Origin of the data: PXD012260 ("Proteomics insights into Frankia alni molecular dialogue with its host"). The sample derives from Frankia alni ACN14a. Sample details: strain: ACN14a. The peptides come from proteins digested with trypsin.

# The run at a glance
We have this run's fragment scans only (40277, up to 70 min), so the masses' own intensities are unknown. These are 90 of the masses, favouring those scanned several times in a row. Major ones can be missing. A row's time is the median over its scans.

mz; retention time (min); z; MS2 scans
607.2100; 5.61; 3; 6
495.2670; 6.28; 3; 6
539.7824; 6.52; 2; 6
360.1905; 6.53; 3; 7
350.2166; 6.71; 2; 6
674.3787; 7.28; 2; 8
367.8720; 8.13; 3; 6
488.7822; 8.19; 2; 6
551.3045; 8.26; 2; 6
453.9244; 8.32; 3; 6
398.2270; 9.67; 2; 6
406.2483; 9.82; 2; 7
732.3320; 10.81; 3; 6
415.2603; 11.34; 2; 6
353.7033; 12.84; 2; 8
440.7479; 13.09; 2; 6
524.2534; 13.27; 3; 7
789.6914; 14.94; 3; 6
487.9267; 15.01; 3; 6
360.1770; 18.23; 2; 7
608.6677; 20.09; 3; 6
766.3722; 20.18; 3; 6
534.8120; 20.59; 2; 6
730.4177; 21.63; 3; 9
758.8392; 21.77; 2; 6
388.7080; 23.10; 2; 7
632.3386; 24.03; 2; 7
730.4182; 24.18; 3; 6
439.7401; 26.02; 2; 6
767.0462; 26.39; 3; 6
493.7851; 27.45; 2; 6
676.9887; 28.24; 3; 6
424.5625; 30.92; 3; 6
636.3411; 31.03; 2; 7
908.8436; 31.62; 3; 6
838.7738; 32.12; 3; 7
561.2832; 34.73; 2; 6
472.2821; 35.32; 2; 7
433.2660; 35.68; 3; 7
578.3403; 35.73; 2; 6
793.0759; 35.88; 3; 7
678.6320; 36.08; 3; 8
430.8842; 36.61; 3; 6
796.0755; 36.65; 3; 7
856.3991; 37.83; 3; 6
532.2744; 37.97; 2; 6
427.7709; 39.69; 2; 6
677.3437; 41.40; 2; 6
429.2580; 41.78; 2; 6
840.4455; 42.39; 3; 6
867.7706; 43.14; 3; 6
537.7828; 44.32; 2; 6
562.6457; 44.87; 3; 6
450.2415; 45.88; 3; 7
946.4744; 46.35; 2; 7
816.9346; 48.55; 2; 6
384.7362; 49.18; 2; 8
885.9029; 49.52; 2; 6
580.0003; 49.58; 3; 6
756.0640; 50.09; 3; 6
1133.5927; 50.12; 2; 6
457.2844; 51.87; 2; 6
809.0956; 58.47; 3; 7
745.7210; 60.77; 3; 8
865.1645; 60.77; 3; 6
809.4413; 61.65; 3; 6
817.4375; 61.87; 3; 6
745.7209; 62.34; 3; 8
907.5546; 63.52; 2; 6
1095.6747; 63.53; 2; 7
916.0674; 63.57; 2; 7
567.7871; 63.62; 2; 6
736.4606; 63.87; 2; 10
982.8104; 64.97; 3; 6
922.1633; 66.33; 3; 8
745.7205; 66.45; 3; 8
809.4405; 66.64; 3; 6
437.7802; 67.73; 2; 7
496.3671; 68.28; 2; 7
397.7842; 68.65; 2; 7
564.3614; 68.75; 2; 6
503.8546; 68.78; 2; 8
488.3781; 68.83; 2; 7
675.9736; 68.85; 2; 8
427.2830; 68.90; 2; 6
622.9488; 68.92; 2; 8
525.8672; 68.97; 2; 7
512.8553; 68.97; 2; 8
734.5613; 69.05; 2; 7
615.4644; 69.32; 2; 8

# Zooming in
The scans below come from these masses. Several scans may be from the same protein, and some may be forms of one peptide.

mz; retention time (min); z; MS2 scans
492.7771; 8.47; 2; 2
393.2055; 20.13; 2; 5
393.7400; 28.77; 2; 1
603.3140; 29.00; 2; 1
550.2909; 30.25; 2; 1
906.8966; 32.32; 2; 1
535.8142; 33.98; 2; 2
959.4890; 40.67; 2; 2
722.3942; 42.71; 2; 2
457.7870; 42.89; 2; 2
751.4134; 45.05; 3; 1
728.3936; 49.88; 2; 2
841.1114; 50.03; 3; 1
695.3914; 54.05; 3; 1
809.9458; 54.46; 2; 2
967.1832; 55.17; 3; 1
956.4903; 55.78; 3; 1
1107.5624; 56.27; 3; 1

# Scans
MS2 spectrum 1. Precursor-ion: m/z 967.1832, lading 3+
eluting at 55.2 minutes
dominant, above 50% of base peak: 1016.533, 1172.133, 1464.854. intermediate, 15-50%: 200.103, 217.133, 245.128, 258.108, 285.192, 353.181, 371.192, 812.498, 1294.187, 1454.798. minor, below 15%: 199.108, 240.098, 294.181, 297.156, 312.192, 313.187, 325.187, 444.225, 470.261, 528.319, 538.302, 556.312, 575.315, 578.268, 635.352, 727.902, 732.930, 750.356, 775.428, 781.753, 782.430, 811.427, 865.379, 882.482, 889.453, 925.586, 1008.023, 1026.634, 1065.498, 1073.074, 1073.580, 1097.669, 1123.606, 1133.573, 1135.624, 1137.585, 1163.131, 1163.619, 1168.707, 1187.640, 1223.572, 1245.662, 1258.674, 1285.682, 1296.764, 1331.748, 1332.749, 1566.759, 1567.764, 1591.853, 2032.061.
Assignments: 200.103 -> b3; 285.192 -> a4; 294.181 -> internal-PTL-18; 312.192 -> internal-PTL; 313.187 -> b4; 325.187 -> internal-LPGG; 444.225 -> y4-18; 556.312 -> internal-PFPTL; 575.315 -> y5; 578.268 -> internal-PGGTQH; 727.902 -> y15^2+; 775.428 -> y7; 1008.023 -> y21-17^2+; 1016.533 -> y21^2+; 1073.074 -> y22^2+; 1073.580 -> y22^2+ isotope; 1123.606 -> y23^2+; 1163.131 -> b25^2+; 1163.619 -> y24-17^2+; 1172.133 -> y24^2+; 1187.640 -> y12; 1245.662 -> y25^2+; 1258.674 -> y13; 1285.682 -> y26-17^2+; 1294.187 -> y26^2+; 1454.798 -> y15; 1591.853 -> y16; 2032.061 -> y21
Possible peptides:
#1 AGAIPFPTLPGGTQHPVAGGNALTVLATDR - good, 90%

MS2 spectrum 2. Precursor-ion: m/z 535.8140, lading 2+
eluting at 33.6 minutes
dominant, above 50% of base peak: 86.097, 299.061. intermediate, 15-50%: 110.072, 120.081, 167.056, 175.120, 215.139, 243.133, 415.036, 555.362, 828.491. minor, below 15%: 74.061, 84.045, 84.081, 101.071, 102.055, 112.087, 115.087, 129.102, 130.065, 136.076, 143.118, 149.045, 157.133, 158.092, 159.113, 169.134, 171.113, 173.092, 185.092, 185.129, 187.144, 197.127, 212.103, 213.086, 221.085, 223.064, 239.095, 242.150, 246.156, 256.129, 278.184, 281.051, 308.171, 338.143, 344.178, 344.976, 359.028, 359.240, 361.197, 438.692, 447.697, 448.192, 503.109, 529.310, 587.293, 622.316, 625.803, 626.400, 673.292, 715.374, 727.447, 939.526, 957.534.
Assignments: 74.061 -> imm T; 84.045 -> imm E-18; 86.097 -> imm L/I; 102.055 -> imm E; 112.087 -> imm R-17; 157.133 -> internal-LA-28; 158.092 -> y1-17; 169.134 -> internal-PV-28; 173.092 -> internal-TA; 175.120 -> y1; 185.129 -> internal-LA; 197.127 -> internal-PV; 215.139 -> a2; 243.133 -> b2; 246.156 -> y2; 278.184 -> y5^2+; 344.178 -> b3; 359.240 -> y3; 555.362 -> y5; 626.400 -> y6; 727.447 -> y7; 828.491 -> y8; 939.526 -> y9-18; 957.534 -> y9
Possible peptides:
#1 LETTAPVLAR - firm, 99%

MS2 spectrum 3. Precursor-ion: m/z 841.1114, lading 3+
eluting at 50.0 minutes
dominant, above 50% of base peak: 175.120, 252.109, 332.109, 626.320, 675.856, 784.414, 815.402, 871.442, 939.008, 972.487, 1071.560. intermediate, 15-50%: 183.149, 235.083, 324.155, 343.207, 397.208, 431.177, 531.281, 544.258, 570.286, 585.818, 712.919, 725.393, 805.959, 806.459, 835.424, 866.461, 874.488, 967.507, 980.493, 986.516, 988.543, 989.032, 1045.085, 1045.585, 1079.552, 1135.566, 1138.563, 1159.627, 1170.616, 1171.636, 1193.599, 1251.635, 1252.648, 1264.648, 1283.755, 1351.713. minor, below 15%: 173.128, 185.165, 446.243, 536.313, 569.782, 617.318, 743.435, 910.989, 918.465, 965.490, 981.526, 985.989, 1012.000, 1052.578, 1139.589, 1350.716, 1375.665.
Assignments: 175.120 -> y1; 324.155 -> internal-EPP; 343.207 -> y3; 536.313 -> internal-PPELV; 569.782 -> b11^2+; 570.286 -> b11^2+ isotope; 585.818 -> y11^2+; 617.318 -> b12-18^2+; 626.320 -> b12^2+; 675.856 -> b13^2+; 725.393 -> b14^2+; 784.414 -> y7; 815.402 -> b8; 871.442 -> y8; 972.487 -> y9; 1071.560 -> y10; 1138.563 -> b11; 1170.616 -> y11; 1251.635 -> b12; 1252.648 -> b12 isotope; 1350.716 -> b13; 1351.713 -> b13 isotope
Possible peptides:
#1 TATAQRGEPPELVVVTSPASWPAR with an M+1 precursor - good, 90%

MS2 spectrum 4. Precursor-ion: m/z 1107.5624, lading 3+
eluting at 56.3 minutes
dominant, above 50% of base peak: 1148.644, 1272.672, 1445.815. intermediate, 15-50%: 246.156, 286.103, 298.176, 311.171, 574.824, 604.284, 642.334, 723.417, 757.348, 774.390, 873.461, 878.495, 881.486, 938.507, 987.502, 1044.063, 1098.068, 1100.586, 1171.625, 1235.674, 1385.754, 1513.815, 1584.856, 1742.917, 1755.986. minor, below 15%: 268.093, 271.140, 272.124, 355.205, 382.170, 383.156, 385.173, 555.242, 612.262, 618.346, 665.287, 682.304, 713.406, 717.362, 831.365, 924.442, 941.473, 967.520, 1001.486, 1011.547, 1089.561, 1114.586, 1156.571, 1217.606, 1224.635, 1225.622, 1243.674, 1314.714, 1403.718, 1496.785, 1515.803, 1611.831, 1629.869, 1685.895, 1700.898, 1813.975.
Assignments: 286.103 -> b3-18; 298.176 -> internal-PLS; 311.171 -> internal-PNV; 355.205 -> y3; 385.173 -> b4-18; 574.824 -> y12^2+; 618.346 -> y13^2+; 713.406 -> y7; 723.417 -> y15^2+; 878.495 -> y18^2+; 881.486 -> y9; 938.507 -> y10; 1044.063 -> y21^2+; 1148.644 -> y12; 1235.674 -> y13; 1445.815 -> y15; 1755.986 -> y18
Possible peptides:
#1 DSTVTSWNQVDPSFPNVPLSPIGPAASTVHAK with an M+1 precursor - fair, 70%
#2 DSTVTSWN[Deamidated]QVDPSFPNVPLSPIGPAASTVHAK - speculative, 15%
A deamidated peptide is hard to tell from a heavier isotope of the unmodified one.

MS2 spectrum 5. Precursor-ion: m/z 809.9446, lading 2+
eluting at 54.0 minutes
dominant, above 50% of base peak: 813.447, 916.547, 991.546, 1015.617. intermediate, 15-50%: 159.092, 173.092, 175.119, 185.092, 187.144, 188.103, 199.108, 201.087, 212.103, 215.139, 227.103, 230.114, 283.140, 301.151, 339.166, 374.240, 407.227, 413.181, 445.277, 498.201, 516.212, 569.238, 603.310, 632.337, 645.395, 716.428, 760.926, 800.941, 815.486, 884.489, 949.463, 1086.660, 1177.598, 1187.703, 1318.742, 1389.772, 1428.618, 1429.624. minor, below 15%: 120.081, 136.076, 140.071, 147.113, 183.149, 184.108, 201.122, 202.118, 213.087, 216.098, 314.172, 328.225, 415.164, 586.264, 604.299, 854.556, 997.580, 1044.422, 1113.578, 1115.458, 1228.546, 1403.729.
Assignments: 147.113 -> y1; 173.092 -> internal-TA; 201.122 -> internal-VT; 202.118 -> a2; 212.103 -> b2-18; 213.087 -> b2-17; 230.114 -> b2; 283.140 -> b3-18; 301.151 -> b3; 374.240 -> y4; 415.164 -> b4-17; 445.277 -> y5; 516.212 -> b5-17; 586.264 -> b6-18; 645.395 -> y7; 716.428 -> y8; 800.941 -> parent-18^2+; 916.547 -> y10; 1015.617 -> y11; 1086.660 -> y12; 1187.703 -> y13; 1318.742 -> y14; 1389.772 -> y15
Possible peptides:
#1 QTAMTAVTVASLAGGLK - firm, 99%

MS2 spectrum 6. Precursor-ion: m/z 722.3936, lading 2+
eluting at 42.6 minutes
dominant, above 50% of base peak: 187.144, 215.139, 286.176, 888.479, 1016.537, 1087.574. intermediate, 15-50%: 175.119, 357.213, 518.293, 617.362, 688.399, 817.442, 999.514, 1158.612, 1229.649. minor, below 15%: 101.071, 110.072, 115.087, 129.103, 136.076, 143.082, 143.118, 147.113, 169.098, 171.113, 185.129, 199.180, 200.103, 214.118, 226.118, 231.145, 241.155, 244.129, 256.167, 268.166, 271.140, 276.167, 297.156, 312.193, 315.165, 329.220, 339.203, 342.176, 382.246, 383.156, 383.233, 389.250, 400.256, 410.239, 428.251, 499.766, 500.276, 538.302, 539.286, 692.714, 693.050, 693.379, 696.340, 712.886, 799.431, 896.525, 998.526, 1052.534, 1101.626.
Assignments: 101.071 -> imm Q; 115.087 -> internal-AA-28; 143.082 -> internal-AA; 143.118 -> internal-AV-28; 171.113 -> internal-AV; 175.119 -> y1; 185.129 -> internal-LA; 187.144 -> a2; 200.103 -> internal-AQ; 214.118 -> internal-AAA; 215.139 -> b2; 256.167 -> internal-LAA; 268.166 -> b3-18; 271.140 -> internal-AAQ; 276.167 -> y2; 286.176 -> b3; 329.220 -> a4; 339.203 -> b4-18; 342.176 -> internal-AAAQ; 357.213 -> b4; 389.250 -> y3; 400.256 -> a5; 410.239 -> b5-18; 428.251 -> b5; 499.766 -> y9-18^2+; 518.293 -> y4; 538.302 -> b6-18; 539.286 -> b6-17; 617.362 -> y5; 688.399 -> y6; 799.431 -> y7-18; 817.442 -> y7; 888.479 -> y8; 998.526 -> y9-18; 999.514 -> y9-17; 1016.537 -> y9; 1087.574 -> y10; 1158.612 -> y11; 1229.649 -> y12
Possible peptides:
#1 TLAAAQAEAVELTR - firm, 99%

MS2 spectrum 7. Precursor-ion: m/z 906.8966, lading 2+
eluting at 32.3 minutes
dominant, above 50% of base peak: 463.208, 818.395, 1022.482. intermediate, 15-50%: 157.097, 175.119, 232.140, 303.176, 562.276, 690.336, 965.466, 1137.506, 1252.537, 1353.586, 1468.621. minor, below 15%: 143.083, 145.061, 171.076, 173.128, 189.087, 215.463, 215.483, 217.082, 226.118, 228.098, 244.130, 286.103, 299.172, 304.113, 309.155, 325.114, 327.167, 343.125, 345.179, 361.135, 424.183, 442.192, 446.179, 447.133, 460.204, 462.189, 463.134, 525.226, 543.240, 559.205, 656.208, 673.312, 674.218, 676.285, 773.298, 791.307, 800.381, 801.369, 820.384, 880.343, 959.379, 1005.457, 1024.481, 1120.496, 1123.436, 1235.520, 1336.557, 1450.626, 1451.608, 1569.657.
Assignments: 145.061 -> internal-GS; 157.097 -> b2; 171.076 -> internal-ST-18; 175.119 -> y1; 189.087 -> internal-ST; 217.082 -> internal-TD; 226.118 -> b3-18; 232.140 -> y2; 244.130 -> b3; 286.103 -> internal-STD-18; 303.176 -> y3; 304.113 -> internal-STD; 327.167 -> b4-18; 345.179 -> b4; 361.135 -> internal-GSTD; 442.192 -> b5-18; 446.179 -> y4-17; 447.133 -> internal-DTDD; 460.204 -> b5; 463.208 -> y4; 543.240 -> b6-18; 562.276 -> y5; 673.312 -> y6-17; 676.285 -> b7; 690.336 -> y6; 773.298 -> b8-18; 791.307 -> b8; 801.369 -> y7-17; 818.395 -> y7; 965.466 -> y8; 1005.457 -> y9-17; 1022.482 -> y9; 1120.496 -> y10-17; 1137.506 -> y10; 1235.520 -> y11-17; 1252.537 -> y11; 1336.557 -> y12-17; 1353.586 -> y12; 1468.621 -> y13; 1569.657 -> y14
Possible peptides:
#1 VGSTDTDDGFQQVC[Carbamidomethyl]AGR - firm, 99%

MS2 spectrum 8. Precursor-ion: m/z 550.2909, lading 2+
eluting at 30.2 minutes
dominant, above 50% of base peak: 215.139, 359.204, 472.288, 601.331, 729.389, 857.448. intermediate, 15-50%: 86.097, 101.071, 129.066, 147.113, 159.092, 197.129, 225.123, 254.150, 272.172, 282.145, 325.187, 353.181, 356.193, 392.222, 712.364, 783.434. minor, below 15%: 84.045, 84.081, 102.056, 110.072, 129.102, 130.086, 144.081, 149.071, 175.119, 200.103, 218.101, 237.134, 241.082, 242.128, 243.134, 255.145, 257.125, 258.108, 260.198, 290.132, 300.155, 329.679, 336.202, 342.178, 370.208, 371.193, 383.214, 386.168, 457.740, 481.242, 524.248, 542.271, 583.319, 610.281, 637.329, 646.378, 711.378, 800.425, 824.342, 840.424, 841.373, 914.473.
Assignments: 84.045 -> imm E-18; 86.097 -> imm L/I; 101.071 -> imm Q; 102.056 -> a1; 129.066 -> internal-GA; 175.119 -> y1; 200.103 -> internal-AQ; 215.139 -> a2; 225.123 -> b2-18; 243.134 -> b2; 255.145 -> y2-17; 257.125 -> internal-GAQ; 258.108 -> internal-QE; 272.172 -> y2; 282.145 -> b3-18; 300.155 -> b3; 342.178 -> y3-17; 353.181 -> b4-18; 356.193 -> y6-18^2+; 359.204 -> y3; 370.208 -> internal-LGAQ; 371.193 -> b4; 386.168 -> internal-GAQE; 472.288 -> y4; 481.242 -> b5-18; 583.319 -> y5-18; 601.331 -> y5; 610.281 -> b6-18; 711.378 -> y6-18; 712.364 -> y6-17; 729.389 -> y6; 800.425 -> y7; 840.424 -> y8-17; 857.448 -> y8
Possible peptides:
#1 ELGAQELSPR - firm, 99%

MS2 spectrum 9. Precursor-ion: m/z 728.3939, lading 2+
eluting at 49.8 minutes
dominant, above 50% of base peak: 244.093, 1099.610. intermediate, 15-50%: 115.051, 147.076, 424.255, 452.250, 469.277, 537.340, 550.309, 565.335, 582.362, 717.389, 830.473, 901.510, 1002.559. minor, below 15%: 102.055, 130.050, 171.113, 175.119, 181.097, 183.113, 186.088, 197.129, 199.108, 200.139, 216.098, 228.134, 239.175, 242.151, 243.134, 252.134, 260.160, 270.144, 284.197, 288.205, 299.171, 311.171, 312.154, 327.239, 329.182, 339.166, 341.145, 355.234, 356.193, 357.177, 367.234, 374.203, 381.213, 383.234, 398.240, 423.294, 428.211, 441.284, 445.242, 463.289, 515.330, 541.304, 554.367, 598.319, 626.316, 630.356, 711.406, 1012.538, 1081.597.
Assignments: 102.055 -> imm E; 115.051 -> b2; 171.113 -> internal-PT-28; 175.119 -> y1; 181.097 -> internal-PT-18; 199.108 -> internal-PT; 200.139 -> internal-QV-28; 216.098 -> a3; 228.134 -> internal-QV; 243.134 -> internal-EL; 244.093 -> b3; 252.134 -> internal-PTA-18; 270.144 -> internal-PTA; 288.205 -> y2; 329.182 -> a4; 339.166 -> b4-18; 357.177 -> b4; 515.330 -> y4; 541.304 -> y10-18^2+; 550.309 -> y10^2+; 598.319 -> a7; 626.316 -> b7; 630.356 -> y5; 717.389 -> y6; 830.473 -> y7; 901.510 -> y8; 1002.559 -> y9; 1081.597 -> y10-18; 1099.610 -> y10
Possible peptides:
#1 GGELPTALSDQVLR - firm, 99%

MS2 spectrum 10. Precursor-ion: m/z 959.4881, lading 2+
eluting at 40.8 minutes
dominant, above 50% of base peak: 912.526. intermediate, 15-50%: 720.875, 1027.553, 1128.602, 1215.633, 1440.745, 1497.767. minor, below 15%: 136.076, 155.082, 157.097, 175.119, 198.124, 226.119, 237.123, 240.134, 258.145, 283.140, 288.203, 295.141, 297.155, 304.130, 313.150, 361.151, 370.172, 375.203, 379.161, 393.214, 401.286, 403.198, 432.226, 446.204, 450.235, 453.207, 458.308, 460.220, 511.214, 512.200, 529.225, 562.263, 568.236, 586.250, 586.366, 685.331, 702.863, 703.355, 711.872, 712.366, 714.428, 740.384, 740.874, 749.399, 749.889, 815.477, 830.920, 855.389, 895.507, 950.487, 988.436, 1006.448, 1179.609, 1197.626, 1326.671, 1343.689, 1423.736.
Assignments: 136.076 -> imm Y; 155.082 -> internal-GP; 157.097 -> b2; 175.119 -> y1; 198.124 -> internal-PQ-28; 226.119 -> internal-PQ; 240.134 -> b3-18; 258.145 -> b3; 283.140 -> internal-GPQ; 288.203 -> y2; 295.141 -> internal-PQS-18; 313.150 -> internal-PQS; 370.172 -> internal-GPQS; 379.161 -> internal-GTYG; 401.286 -> y3; 403.198 -> b4-18; 446.204 -> internal-YGPQ; 458.308 -> y4; 460.220 -> b5-18; 529.225 -> internal-PQSTD; 586.366 -> y5; 685.331 -> b7-18; 711.872 -> y13-18^2+; 712.366 -> y13-17^2+; 714.428 -> y6; 720.875 -> y13^2+; 740.384 -> y14-18^2+; 740.874 -> y14-17^2+; 815.477 -> y7; 830.920 -> y15^2+; 895.507 -> y8-17; 912.526 -> y8; 950.487 -> parent-18^2+; 988.436 -> b10-18; 1006.448 -> b10; 1027.553 -> y9; 1128.602 -> y10; 1197.626 -> y11-18; 1215.633 -> y11; 1326.671 -> y12-17; 1343.689 -> y12; 1440.745 -> y13; 1497.767 -> y14
Possible peptides:
#1 VGTYGPQSTDPTQQGLLR - firm, 99%

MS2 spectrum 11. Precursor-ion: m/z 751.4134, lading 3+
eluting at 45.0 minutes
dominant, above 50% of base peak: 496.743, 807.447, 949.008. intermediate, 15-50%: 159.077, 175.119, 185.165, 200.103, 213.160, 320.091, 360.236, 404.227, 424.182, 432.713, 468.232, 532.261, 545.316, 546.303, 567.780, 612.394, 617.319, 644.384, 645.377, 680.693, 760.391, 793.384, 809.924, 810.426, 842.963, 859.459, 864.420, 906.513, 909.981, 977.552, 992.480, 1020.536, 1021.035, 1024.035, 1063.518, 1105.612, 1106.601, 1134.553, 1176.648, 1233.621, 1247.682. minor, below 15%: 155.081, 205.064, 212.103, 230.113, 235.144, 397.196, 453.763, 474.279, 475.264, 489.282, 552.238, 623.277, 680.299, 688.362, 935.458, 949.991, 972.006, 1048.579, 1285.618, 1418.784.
Assignments: 175.119 -> y1; 185.165 -> a2; 200.103 -> internal-AAG; 212.103 -> internal-PGG; 213.160 -> b2; 360.236 -> y3; 404.227 -> y7^2+; 424.182 -> internal-PGGPD; 453.763 -> y8^2+; 474.279 -> y4; 489.282 -> y9^2+; 545.316 -> y5; 552.238 -> internal-PGGPDQ; 644.384 -> y6; 680.693 -> y22^3+; 807.447 -> y7; 906.513 -> y8; 972.006 -> y21^2+; 977.552 -> y9; 1020.536 -> y22^2+; 1021.035 -> y22^2+ isotope; 1105.612 -> y11; 1176.648 -> y12; 1247.682 -> y13
Possible peptides:
#1 VLPGGPDQAGLAAGAAVYVANGKR - firm, 99%

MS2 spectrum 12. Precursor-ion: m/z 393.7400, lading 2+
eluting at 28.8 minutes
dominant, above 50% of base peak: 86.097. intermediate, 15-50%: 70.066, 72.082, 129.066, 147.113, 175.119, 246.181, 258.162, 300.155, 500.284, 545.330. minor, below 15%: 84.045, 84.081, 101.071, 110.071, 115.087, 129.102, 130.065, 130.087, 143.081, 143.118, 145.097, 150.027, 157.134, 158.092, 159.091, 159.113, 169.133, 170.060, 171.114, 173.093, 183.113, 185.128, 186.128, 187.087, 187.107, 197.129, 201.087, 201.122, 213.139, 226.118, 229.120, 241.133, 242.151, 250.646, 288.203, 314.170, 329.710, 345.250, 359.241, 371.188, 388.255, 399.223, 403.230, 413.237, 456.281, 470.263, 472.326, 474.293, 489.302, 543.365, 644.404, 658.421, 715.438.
Assignments: 72.082 -> imm V; 84.045 -> imm E-18; 84.081 -> imm K-17; 86.097 -> imm L/I; 101.071 -> a2; 129.066 -> b2; 129.102 -> y1-18; 130.087 -> y1-17; 143.118 -> internal-GL-28; 147.113 -> y1; 157.134 -> internal-LA-28; 171.114 -> internal-GL; 173.093 -> internal-AE-28; 185.128 -> internal-LA; 201.087 -> internal-AE; 201.122 -> internal-EV-28; 229.120 -> internal-EV; 242.151 -> b3; 246.181 -> y2; 300.155 -> internal-AEV; 314.170 -> internal-LAE; 329.710 -> y6^2+; 345.250 -> y3; 399.223 -> internal-AEVV; 413.237 -> internal-LAEV; 456.281 -> y4-18; 474.293 -> y4; 545.330 -> y5; 658.421 -> y6; 715.438 -> y7
Possible peptides:
#1 AGLAEVVK - firm, 99%

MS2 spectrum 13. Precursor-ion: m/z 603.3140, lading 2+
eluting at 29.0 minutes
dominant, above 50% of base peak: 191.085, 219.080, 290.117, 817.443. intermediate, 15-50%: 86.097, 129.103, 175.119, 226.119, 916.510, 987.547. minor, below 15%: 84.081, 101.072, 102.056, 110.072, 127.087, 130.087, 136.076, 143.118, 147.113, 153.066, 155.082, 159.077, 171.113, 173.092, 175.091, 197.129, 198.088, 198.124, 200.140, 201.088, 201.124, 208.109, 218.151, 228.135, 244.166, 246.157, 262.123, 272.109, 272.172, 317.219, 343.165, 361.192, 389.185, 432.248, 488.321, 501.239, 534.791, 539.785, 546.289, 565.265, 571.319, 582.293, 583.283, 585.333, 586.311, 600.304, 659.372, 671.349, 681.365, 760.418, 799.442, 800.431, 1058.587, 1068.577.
Assignments: 84.081 -> imm K-17; 86.097 -> imm L/I; 129.103 -> y1-18; 130.087 -> y1-17; 143.118 -> internal-AV-28; 147.113 -> y1; 155.082 -> b2-64; 159.077 -> internal-GT; 171.113 -> internal-AV; 191.085 -> a2; 200.140 -> y2-18; 201.124 -> y2-17; 218.151 -> y2; 219.080 -> b2; 226.119 -> b3-64; 228.135 -> internal-LN; 262.123 -> a3; 272.109 -> b3-18; 290.117 -> b3; 317.219 -> y3; 361.192 -> a4; 389.185 -> b4; 432.248 -> y4; 546.289 -> y5; 571.319 -> parent-64^2+; 659.372 -> y6; 760.418 -> y7; 817.443 -> y8; 916.510 -> y9; 987.547 -> y10; 1058.587 -> y11
Possible peptides:
#1 M[Oxidation]AAVGTLNDVAK - firm, 99%

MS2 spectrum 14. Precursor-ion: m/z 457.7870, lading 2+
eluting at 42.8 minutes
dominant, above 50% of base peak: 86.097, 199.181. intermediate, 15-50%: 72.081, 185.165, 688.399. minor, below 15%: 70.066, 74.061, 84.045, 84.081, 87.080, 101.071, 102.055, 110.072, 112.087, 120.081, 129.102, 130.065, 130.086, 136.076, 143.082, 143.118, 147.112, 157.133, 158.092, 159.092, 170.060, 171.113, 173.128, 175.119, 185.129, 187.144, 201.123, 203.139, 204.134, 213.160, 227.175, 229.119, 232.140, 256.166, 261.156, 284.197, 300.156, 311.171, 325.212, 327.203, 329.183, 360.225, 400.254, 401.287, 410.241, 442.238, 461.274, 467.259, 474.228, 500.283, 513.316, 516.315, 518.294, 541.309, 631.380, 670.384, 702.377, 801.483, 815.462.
Assignments: 72.081 -> imm V; 74.061 -> imm T; 84.081 -> imm K-17; 86.097 -> imm L/I; 129.102 -> y1-18; 130.086 -> y1-17; 143.118 -> internal-LG-28; 147.112 -> y1; 171.113 -> internal-LG; 173.128 -> internal-TV-28; 199.181 -> a2; 201.123 -> internal-TV; 204.134 -> y2; 227.175 -> b2; 261.156 -> y3; 284.197 -> b3; 329.183 -> internal-GLGT; 360.225 -> y4; 461.274 -> y5; 500.283 -> y6-18; 518.294 -> y6; 631.380 -> y7; 670.384 -> y8-18; 688.399 -> y8; 801.483 -> y9
Possible peptides:
#1 LLGLGTVGGK - firm, 99%

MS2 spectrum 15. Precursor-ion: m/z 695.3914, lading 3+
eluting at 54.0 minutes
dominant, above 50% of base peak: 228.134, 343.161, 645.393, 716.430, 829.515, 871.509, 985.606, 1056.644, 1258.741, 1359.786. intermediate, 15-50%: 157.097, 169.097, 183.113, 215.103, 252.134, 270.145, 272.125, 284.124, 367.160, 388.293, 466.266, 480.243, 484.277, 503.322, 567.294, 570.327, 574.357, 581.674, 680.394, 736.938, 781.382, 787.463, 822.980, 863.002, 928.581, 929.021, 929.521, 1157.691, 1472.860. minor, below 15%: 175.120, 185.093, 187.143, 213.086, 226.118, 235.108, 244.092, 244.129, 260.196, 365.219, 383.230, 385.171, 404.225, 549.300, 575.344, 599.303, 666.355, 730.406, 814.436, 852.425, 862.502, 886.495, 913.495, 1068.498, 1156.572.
Assignments: 157.097 -> internal-GV; 169.097 -> internal-PA; 185.093 -> internal-DP-28; 213.086 -> internal-DP; 215.103 -> internal-VD; 228.134 -> b3; 244.129 -> internal-DK; 252.134 -> internal-PAT-18; 260.196 -> y2; 270.145 -> internal-PAT; 272.125 -> internal-GVD; 284.124 -> internal-DPA; 343.161 -> b4; 383.230 -> internal-PATL; 385.171 -> internal-DPAT; 388.293 -> y3; 484.277 -> internal-PATLT; 503.322 -> y4; 574.357 -> y5; 645.393 -> y6; 680.394 -> y14^2+; 716.430 -> y7; 736.938 -> y15^2+; 787.463 -> y16^2+; 822.980 -> y17^2+; 829.515 -> y8; 862.502 -> y18-18^2+; 863.002 -> y18-17^2+; 871.509 -> y18^2+; 928.581 -> y9; 929.021 -> y19^2+; 929.521 -> y19^2+ isotope; 985.606 -> y10; 1056.644 -> y11; 1157.691 -> y12; 1258.741 -> y13; 1359.786 -> y14; 1472.860 -> y15
Possible peptides:
#1 AGVDPATLTTTAGVLAAADKIK - firm, 99%

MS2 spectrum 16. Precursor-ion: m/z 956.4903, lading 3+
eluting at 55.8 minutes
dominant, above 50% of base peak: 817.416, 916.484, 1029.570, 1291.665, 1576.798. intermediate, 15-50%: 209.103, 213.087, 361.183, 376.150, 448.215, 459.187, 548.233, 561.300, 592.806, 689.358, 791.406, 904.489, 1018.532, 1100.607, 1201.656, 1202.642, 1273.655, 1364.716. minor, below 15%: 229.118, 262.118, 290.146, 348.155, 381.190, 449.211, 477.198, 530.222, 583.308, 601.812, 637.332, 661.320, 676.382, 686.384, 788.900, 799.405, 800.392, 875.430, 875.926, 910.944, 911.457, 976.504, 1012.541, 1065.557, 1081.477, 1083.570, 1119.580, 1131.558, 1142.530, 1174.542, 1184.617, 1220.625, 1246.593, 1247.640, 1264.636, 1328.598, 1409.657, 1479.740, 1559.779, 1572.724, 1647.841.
Assignments: 209.103 -> b2; 213.087 -> internal-PD; 290.146 -> y2; 361.183 -> y3; 376.150 -> internal-PDY; 448.215 -> y4; 477.198 -> internal-PDYT; 548.233 -> internal-PDYTA; 561.300 -> y5; 583.308 -> internal-PGLTVD; 601.812 -> b12-18^2+; 637.332 -> b13-18^2+; 661.320 -> internal-PDYTAL; 676.382 -> b7; 689.358 -> y6; 788.900 -> y14^2+; 791.406 -> b8; 799.405 -> y7-18; 800.392 -> y7-17; 817.416 -> y7; 875.430 -> b17-18^2+; 875.926 -> b17-17^2+; 904.489 -> b9; 910.944 -> b18-18^2+; 916.484 -> y8; 1012.541 -> y9-17; 1018.532 -> b10; 1029.570 -> y9; 1083.570 -> y10-17; 1100.607 -> y10; 1119.580 -> b11; 1184.617 -> y11-17; 1201.656 -> y11; 1220.625 -> b12; 1273.655 -> b13-18; 1291.665 -> b13; 1364.716 -> y12; 1479.740 -> y13; 1559.779 -> y14-17; 1576.798 -> y14; 1647.841 -> y15
Possible peptides:
#1 AHPGLTVDLNTTAPDYTALVQQISADR - firm, 99%
Probably mixed in: VEIYYDDDASLDVLAGR (2+, m/z 957.46): 229.118 -> b2; 1131.558 -> y11; 1246.593 -> y12; 1409.657 -> y13; 1572.724 -> y14

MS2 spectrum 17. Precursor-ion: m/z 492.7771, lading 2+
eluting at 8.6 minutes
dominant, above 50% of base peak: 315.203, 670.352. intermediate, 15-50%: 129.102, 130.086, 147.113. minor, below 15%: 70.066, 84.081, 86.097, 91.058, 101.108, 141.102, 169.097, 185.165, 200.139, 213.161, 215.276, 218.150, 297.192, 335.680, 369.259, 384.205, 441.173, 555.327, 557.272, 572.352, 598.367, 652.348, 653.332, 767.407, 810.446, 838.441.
Assignments: 70.066 -> imm P; 84.081 -> imm K-17; 86.097 -> imm L/I; 101.108 -> imm K; 129.102 -> y1-18; 130.086 -> y1-17; 141.102 -> internal-PA-28; 147.113 -> y1; 169.097 -> internal-PA; 185.165 -> a2; 200.139 -> y2-18; 213.161 -> b2; 218.150 -> y2; 297.192 -> y3-18; 315.203 -> y3; 335.680 -> b6^2+; 369.259 -> b3; 384.205 -> b7^2+; 555.327 -> b5; 652.348 -> b6-18; 653.332 -> b6-17; 670.352 -> b6; 767.407 -> b7; 810.446 -> a8; 838.441 -> b8
Possible peptides:
#1 IVRGEDPAK - firm, 99%

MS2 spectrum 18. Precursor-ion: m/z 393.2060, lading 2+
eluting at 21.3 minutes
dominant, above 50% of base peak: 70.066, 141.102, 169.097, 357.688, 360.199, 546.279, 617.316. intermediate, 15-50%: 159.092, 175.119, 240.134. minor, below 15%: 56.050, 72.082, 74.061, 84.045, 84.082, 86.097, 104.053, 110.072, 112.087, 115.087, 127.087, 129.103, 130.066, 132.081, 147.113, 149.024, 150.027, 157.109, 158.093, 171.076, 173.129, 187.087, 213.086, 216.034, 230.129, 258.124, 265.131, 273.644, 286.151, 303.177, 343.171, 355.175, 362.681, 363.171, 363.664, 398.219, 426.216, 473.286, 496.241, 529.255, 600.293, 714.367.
Assignments: 70.066 -> imm P; 112.087 -> imm R-17; 141.102 -> a2; 157.109 -> y1-18; 158.093 -> y1-17; 159.092 -> imm W; 169.097 -> b2; 175.119 -> y1; 230.129 -> internal-AW-28; 240.134 -> b3; 258.124 -> internal-AW; 265.131 -> y5-17^2+; 273.644 -> y5^2+; 286.151 -> y3-17; 303.177 -> y3; 343.171 -> y4-17; 355.175 -> internal-PAW; 357.688 -> y7^2+; 360.199 -> y4; 398.219 -> a4; 426.216 -> b4; 529.255 -> y5-17; 546.279 -> y5; 600.293 -> y6-17; 617.316 -> y6; 714.367 -> y7
Possible peptides:
#1 APAWGGAR - firm, 99%

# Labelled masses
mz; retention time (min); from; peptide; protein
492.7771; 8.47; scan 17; IVRGEDPAK; Sugar transporter sugar binding protein (Q0RS39)
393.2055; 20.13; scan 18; APAWGGAR; Sugar transporter sugar binding protein (Q0RS39)
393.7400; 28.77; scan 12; AGLAEVVK; aroB
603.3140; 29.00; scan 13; M[Oxidation]AAVGTLNDVAK; Sugar transporter sugar binding protein (Q0RS39)
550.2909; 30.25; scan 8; ELGAQELSPR; Sugar transporter sugar binding protein (Q0RS39)
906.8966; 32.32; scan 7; VGSTDTDDGFQQVC[Carbamidomethyl]AGR; Phosphate-binding protein of phosphate ABC transporter (Q0RG06)
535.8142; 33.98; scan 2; LETTAPVLAR; Phosphate-binding protein of phosphate ABC transporter (Q0RG06)
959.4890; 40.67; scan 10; VGTYGPQSTDPTQQGLLR; Sugar transporter sugar binding protein (Q0RS39)
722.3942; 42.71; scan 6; TLAAAQAEAVELTR; Sugar transporter sugar binding protein (Q0RS39)
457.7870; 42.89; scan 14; LLGLGTVGGK; Sugar transporter sugar binding protein (Q0RS39)
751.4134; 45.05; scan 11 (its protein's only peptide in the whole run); VLPGGPDQAGLAAGAAVYVANGKR; Gamma carbonic anhydrase family protein (Q0RP08) (rests on one peptide)
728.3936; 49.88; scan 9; GGELPTALSDQVLR; Sugar transporter sugar binding protein (Q0RS39)
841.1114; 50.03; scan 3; TATAQRGEPPELVVVTSPASWPAR with an M+1 precursor; Phosphate-binding protein of phosphate ABC transporter (Q0RG06)
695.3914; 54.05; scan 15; AGVDPATLTTTAGVLAAADKIK; Sugar transporter sugar binding protein (Q0RS39)
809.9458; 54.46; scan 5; QTAMTAVTVASLAGGLK; Sugar transporter sugar binding protein (Q0RS39)
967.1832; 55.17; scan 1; AGAIPFPTLPGGTQHPVAGGNALTVLATDR; Sugar transporter sugar binding protein (Q0RS39)
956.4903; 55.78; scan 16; AHPGLTVDLNTTAPDYTALVQQISADR; Sugar transporter sugar binding protein (Q0RS39)
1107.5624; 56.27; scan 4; DSTVTSWNQVDPSFPNVPLSPIGPAASTVHAK with an M+1 precursor (uncertain); Phosphate-binding protein of phosphate ABC transporter (Q0RG06)

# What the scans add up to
- Scans 1, 5, 6, 8, 9, 10, 13, 14, 15, 16, 17 and 18: 12 peptides of Sugar transporter sugar binding protein (FRAAL0960, Q0RS39). These scans cover residues 69-80, 89-115, 137-146, 156-165, 188-209, 266-283, 289-305, 317-346 and 408-452 of its 452 residues.
- Scans 2, 3, 4 and 7: 4 peptides of Phosphate-binding protein of phosphate ABC transporter (FRAAL4942, Q0RG06). These scans cover residues 114-137, 149-158, 638-654 and 709-740 of its 883 residues.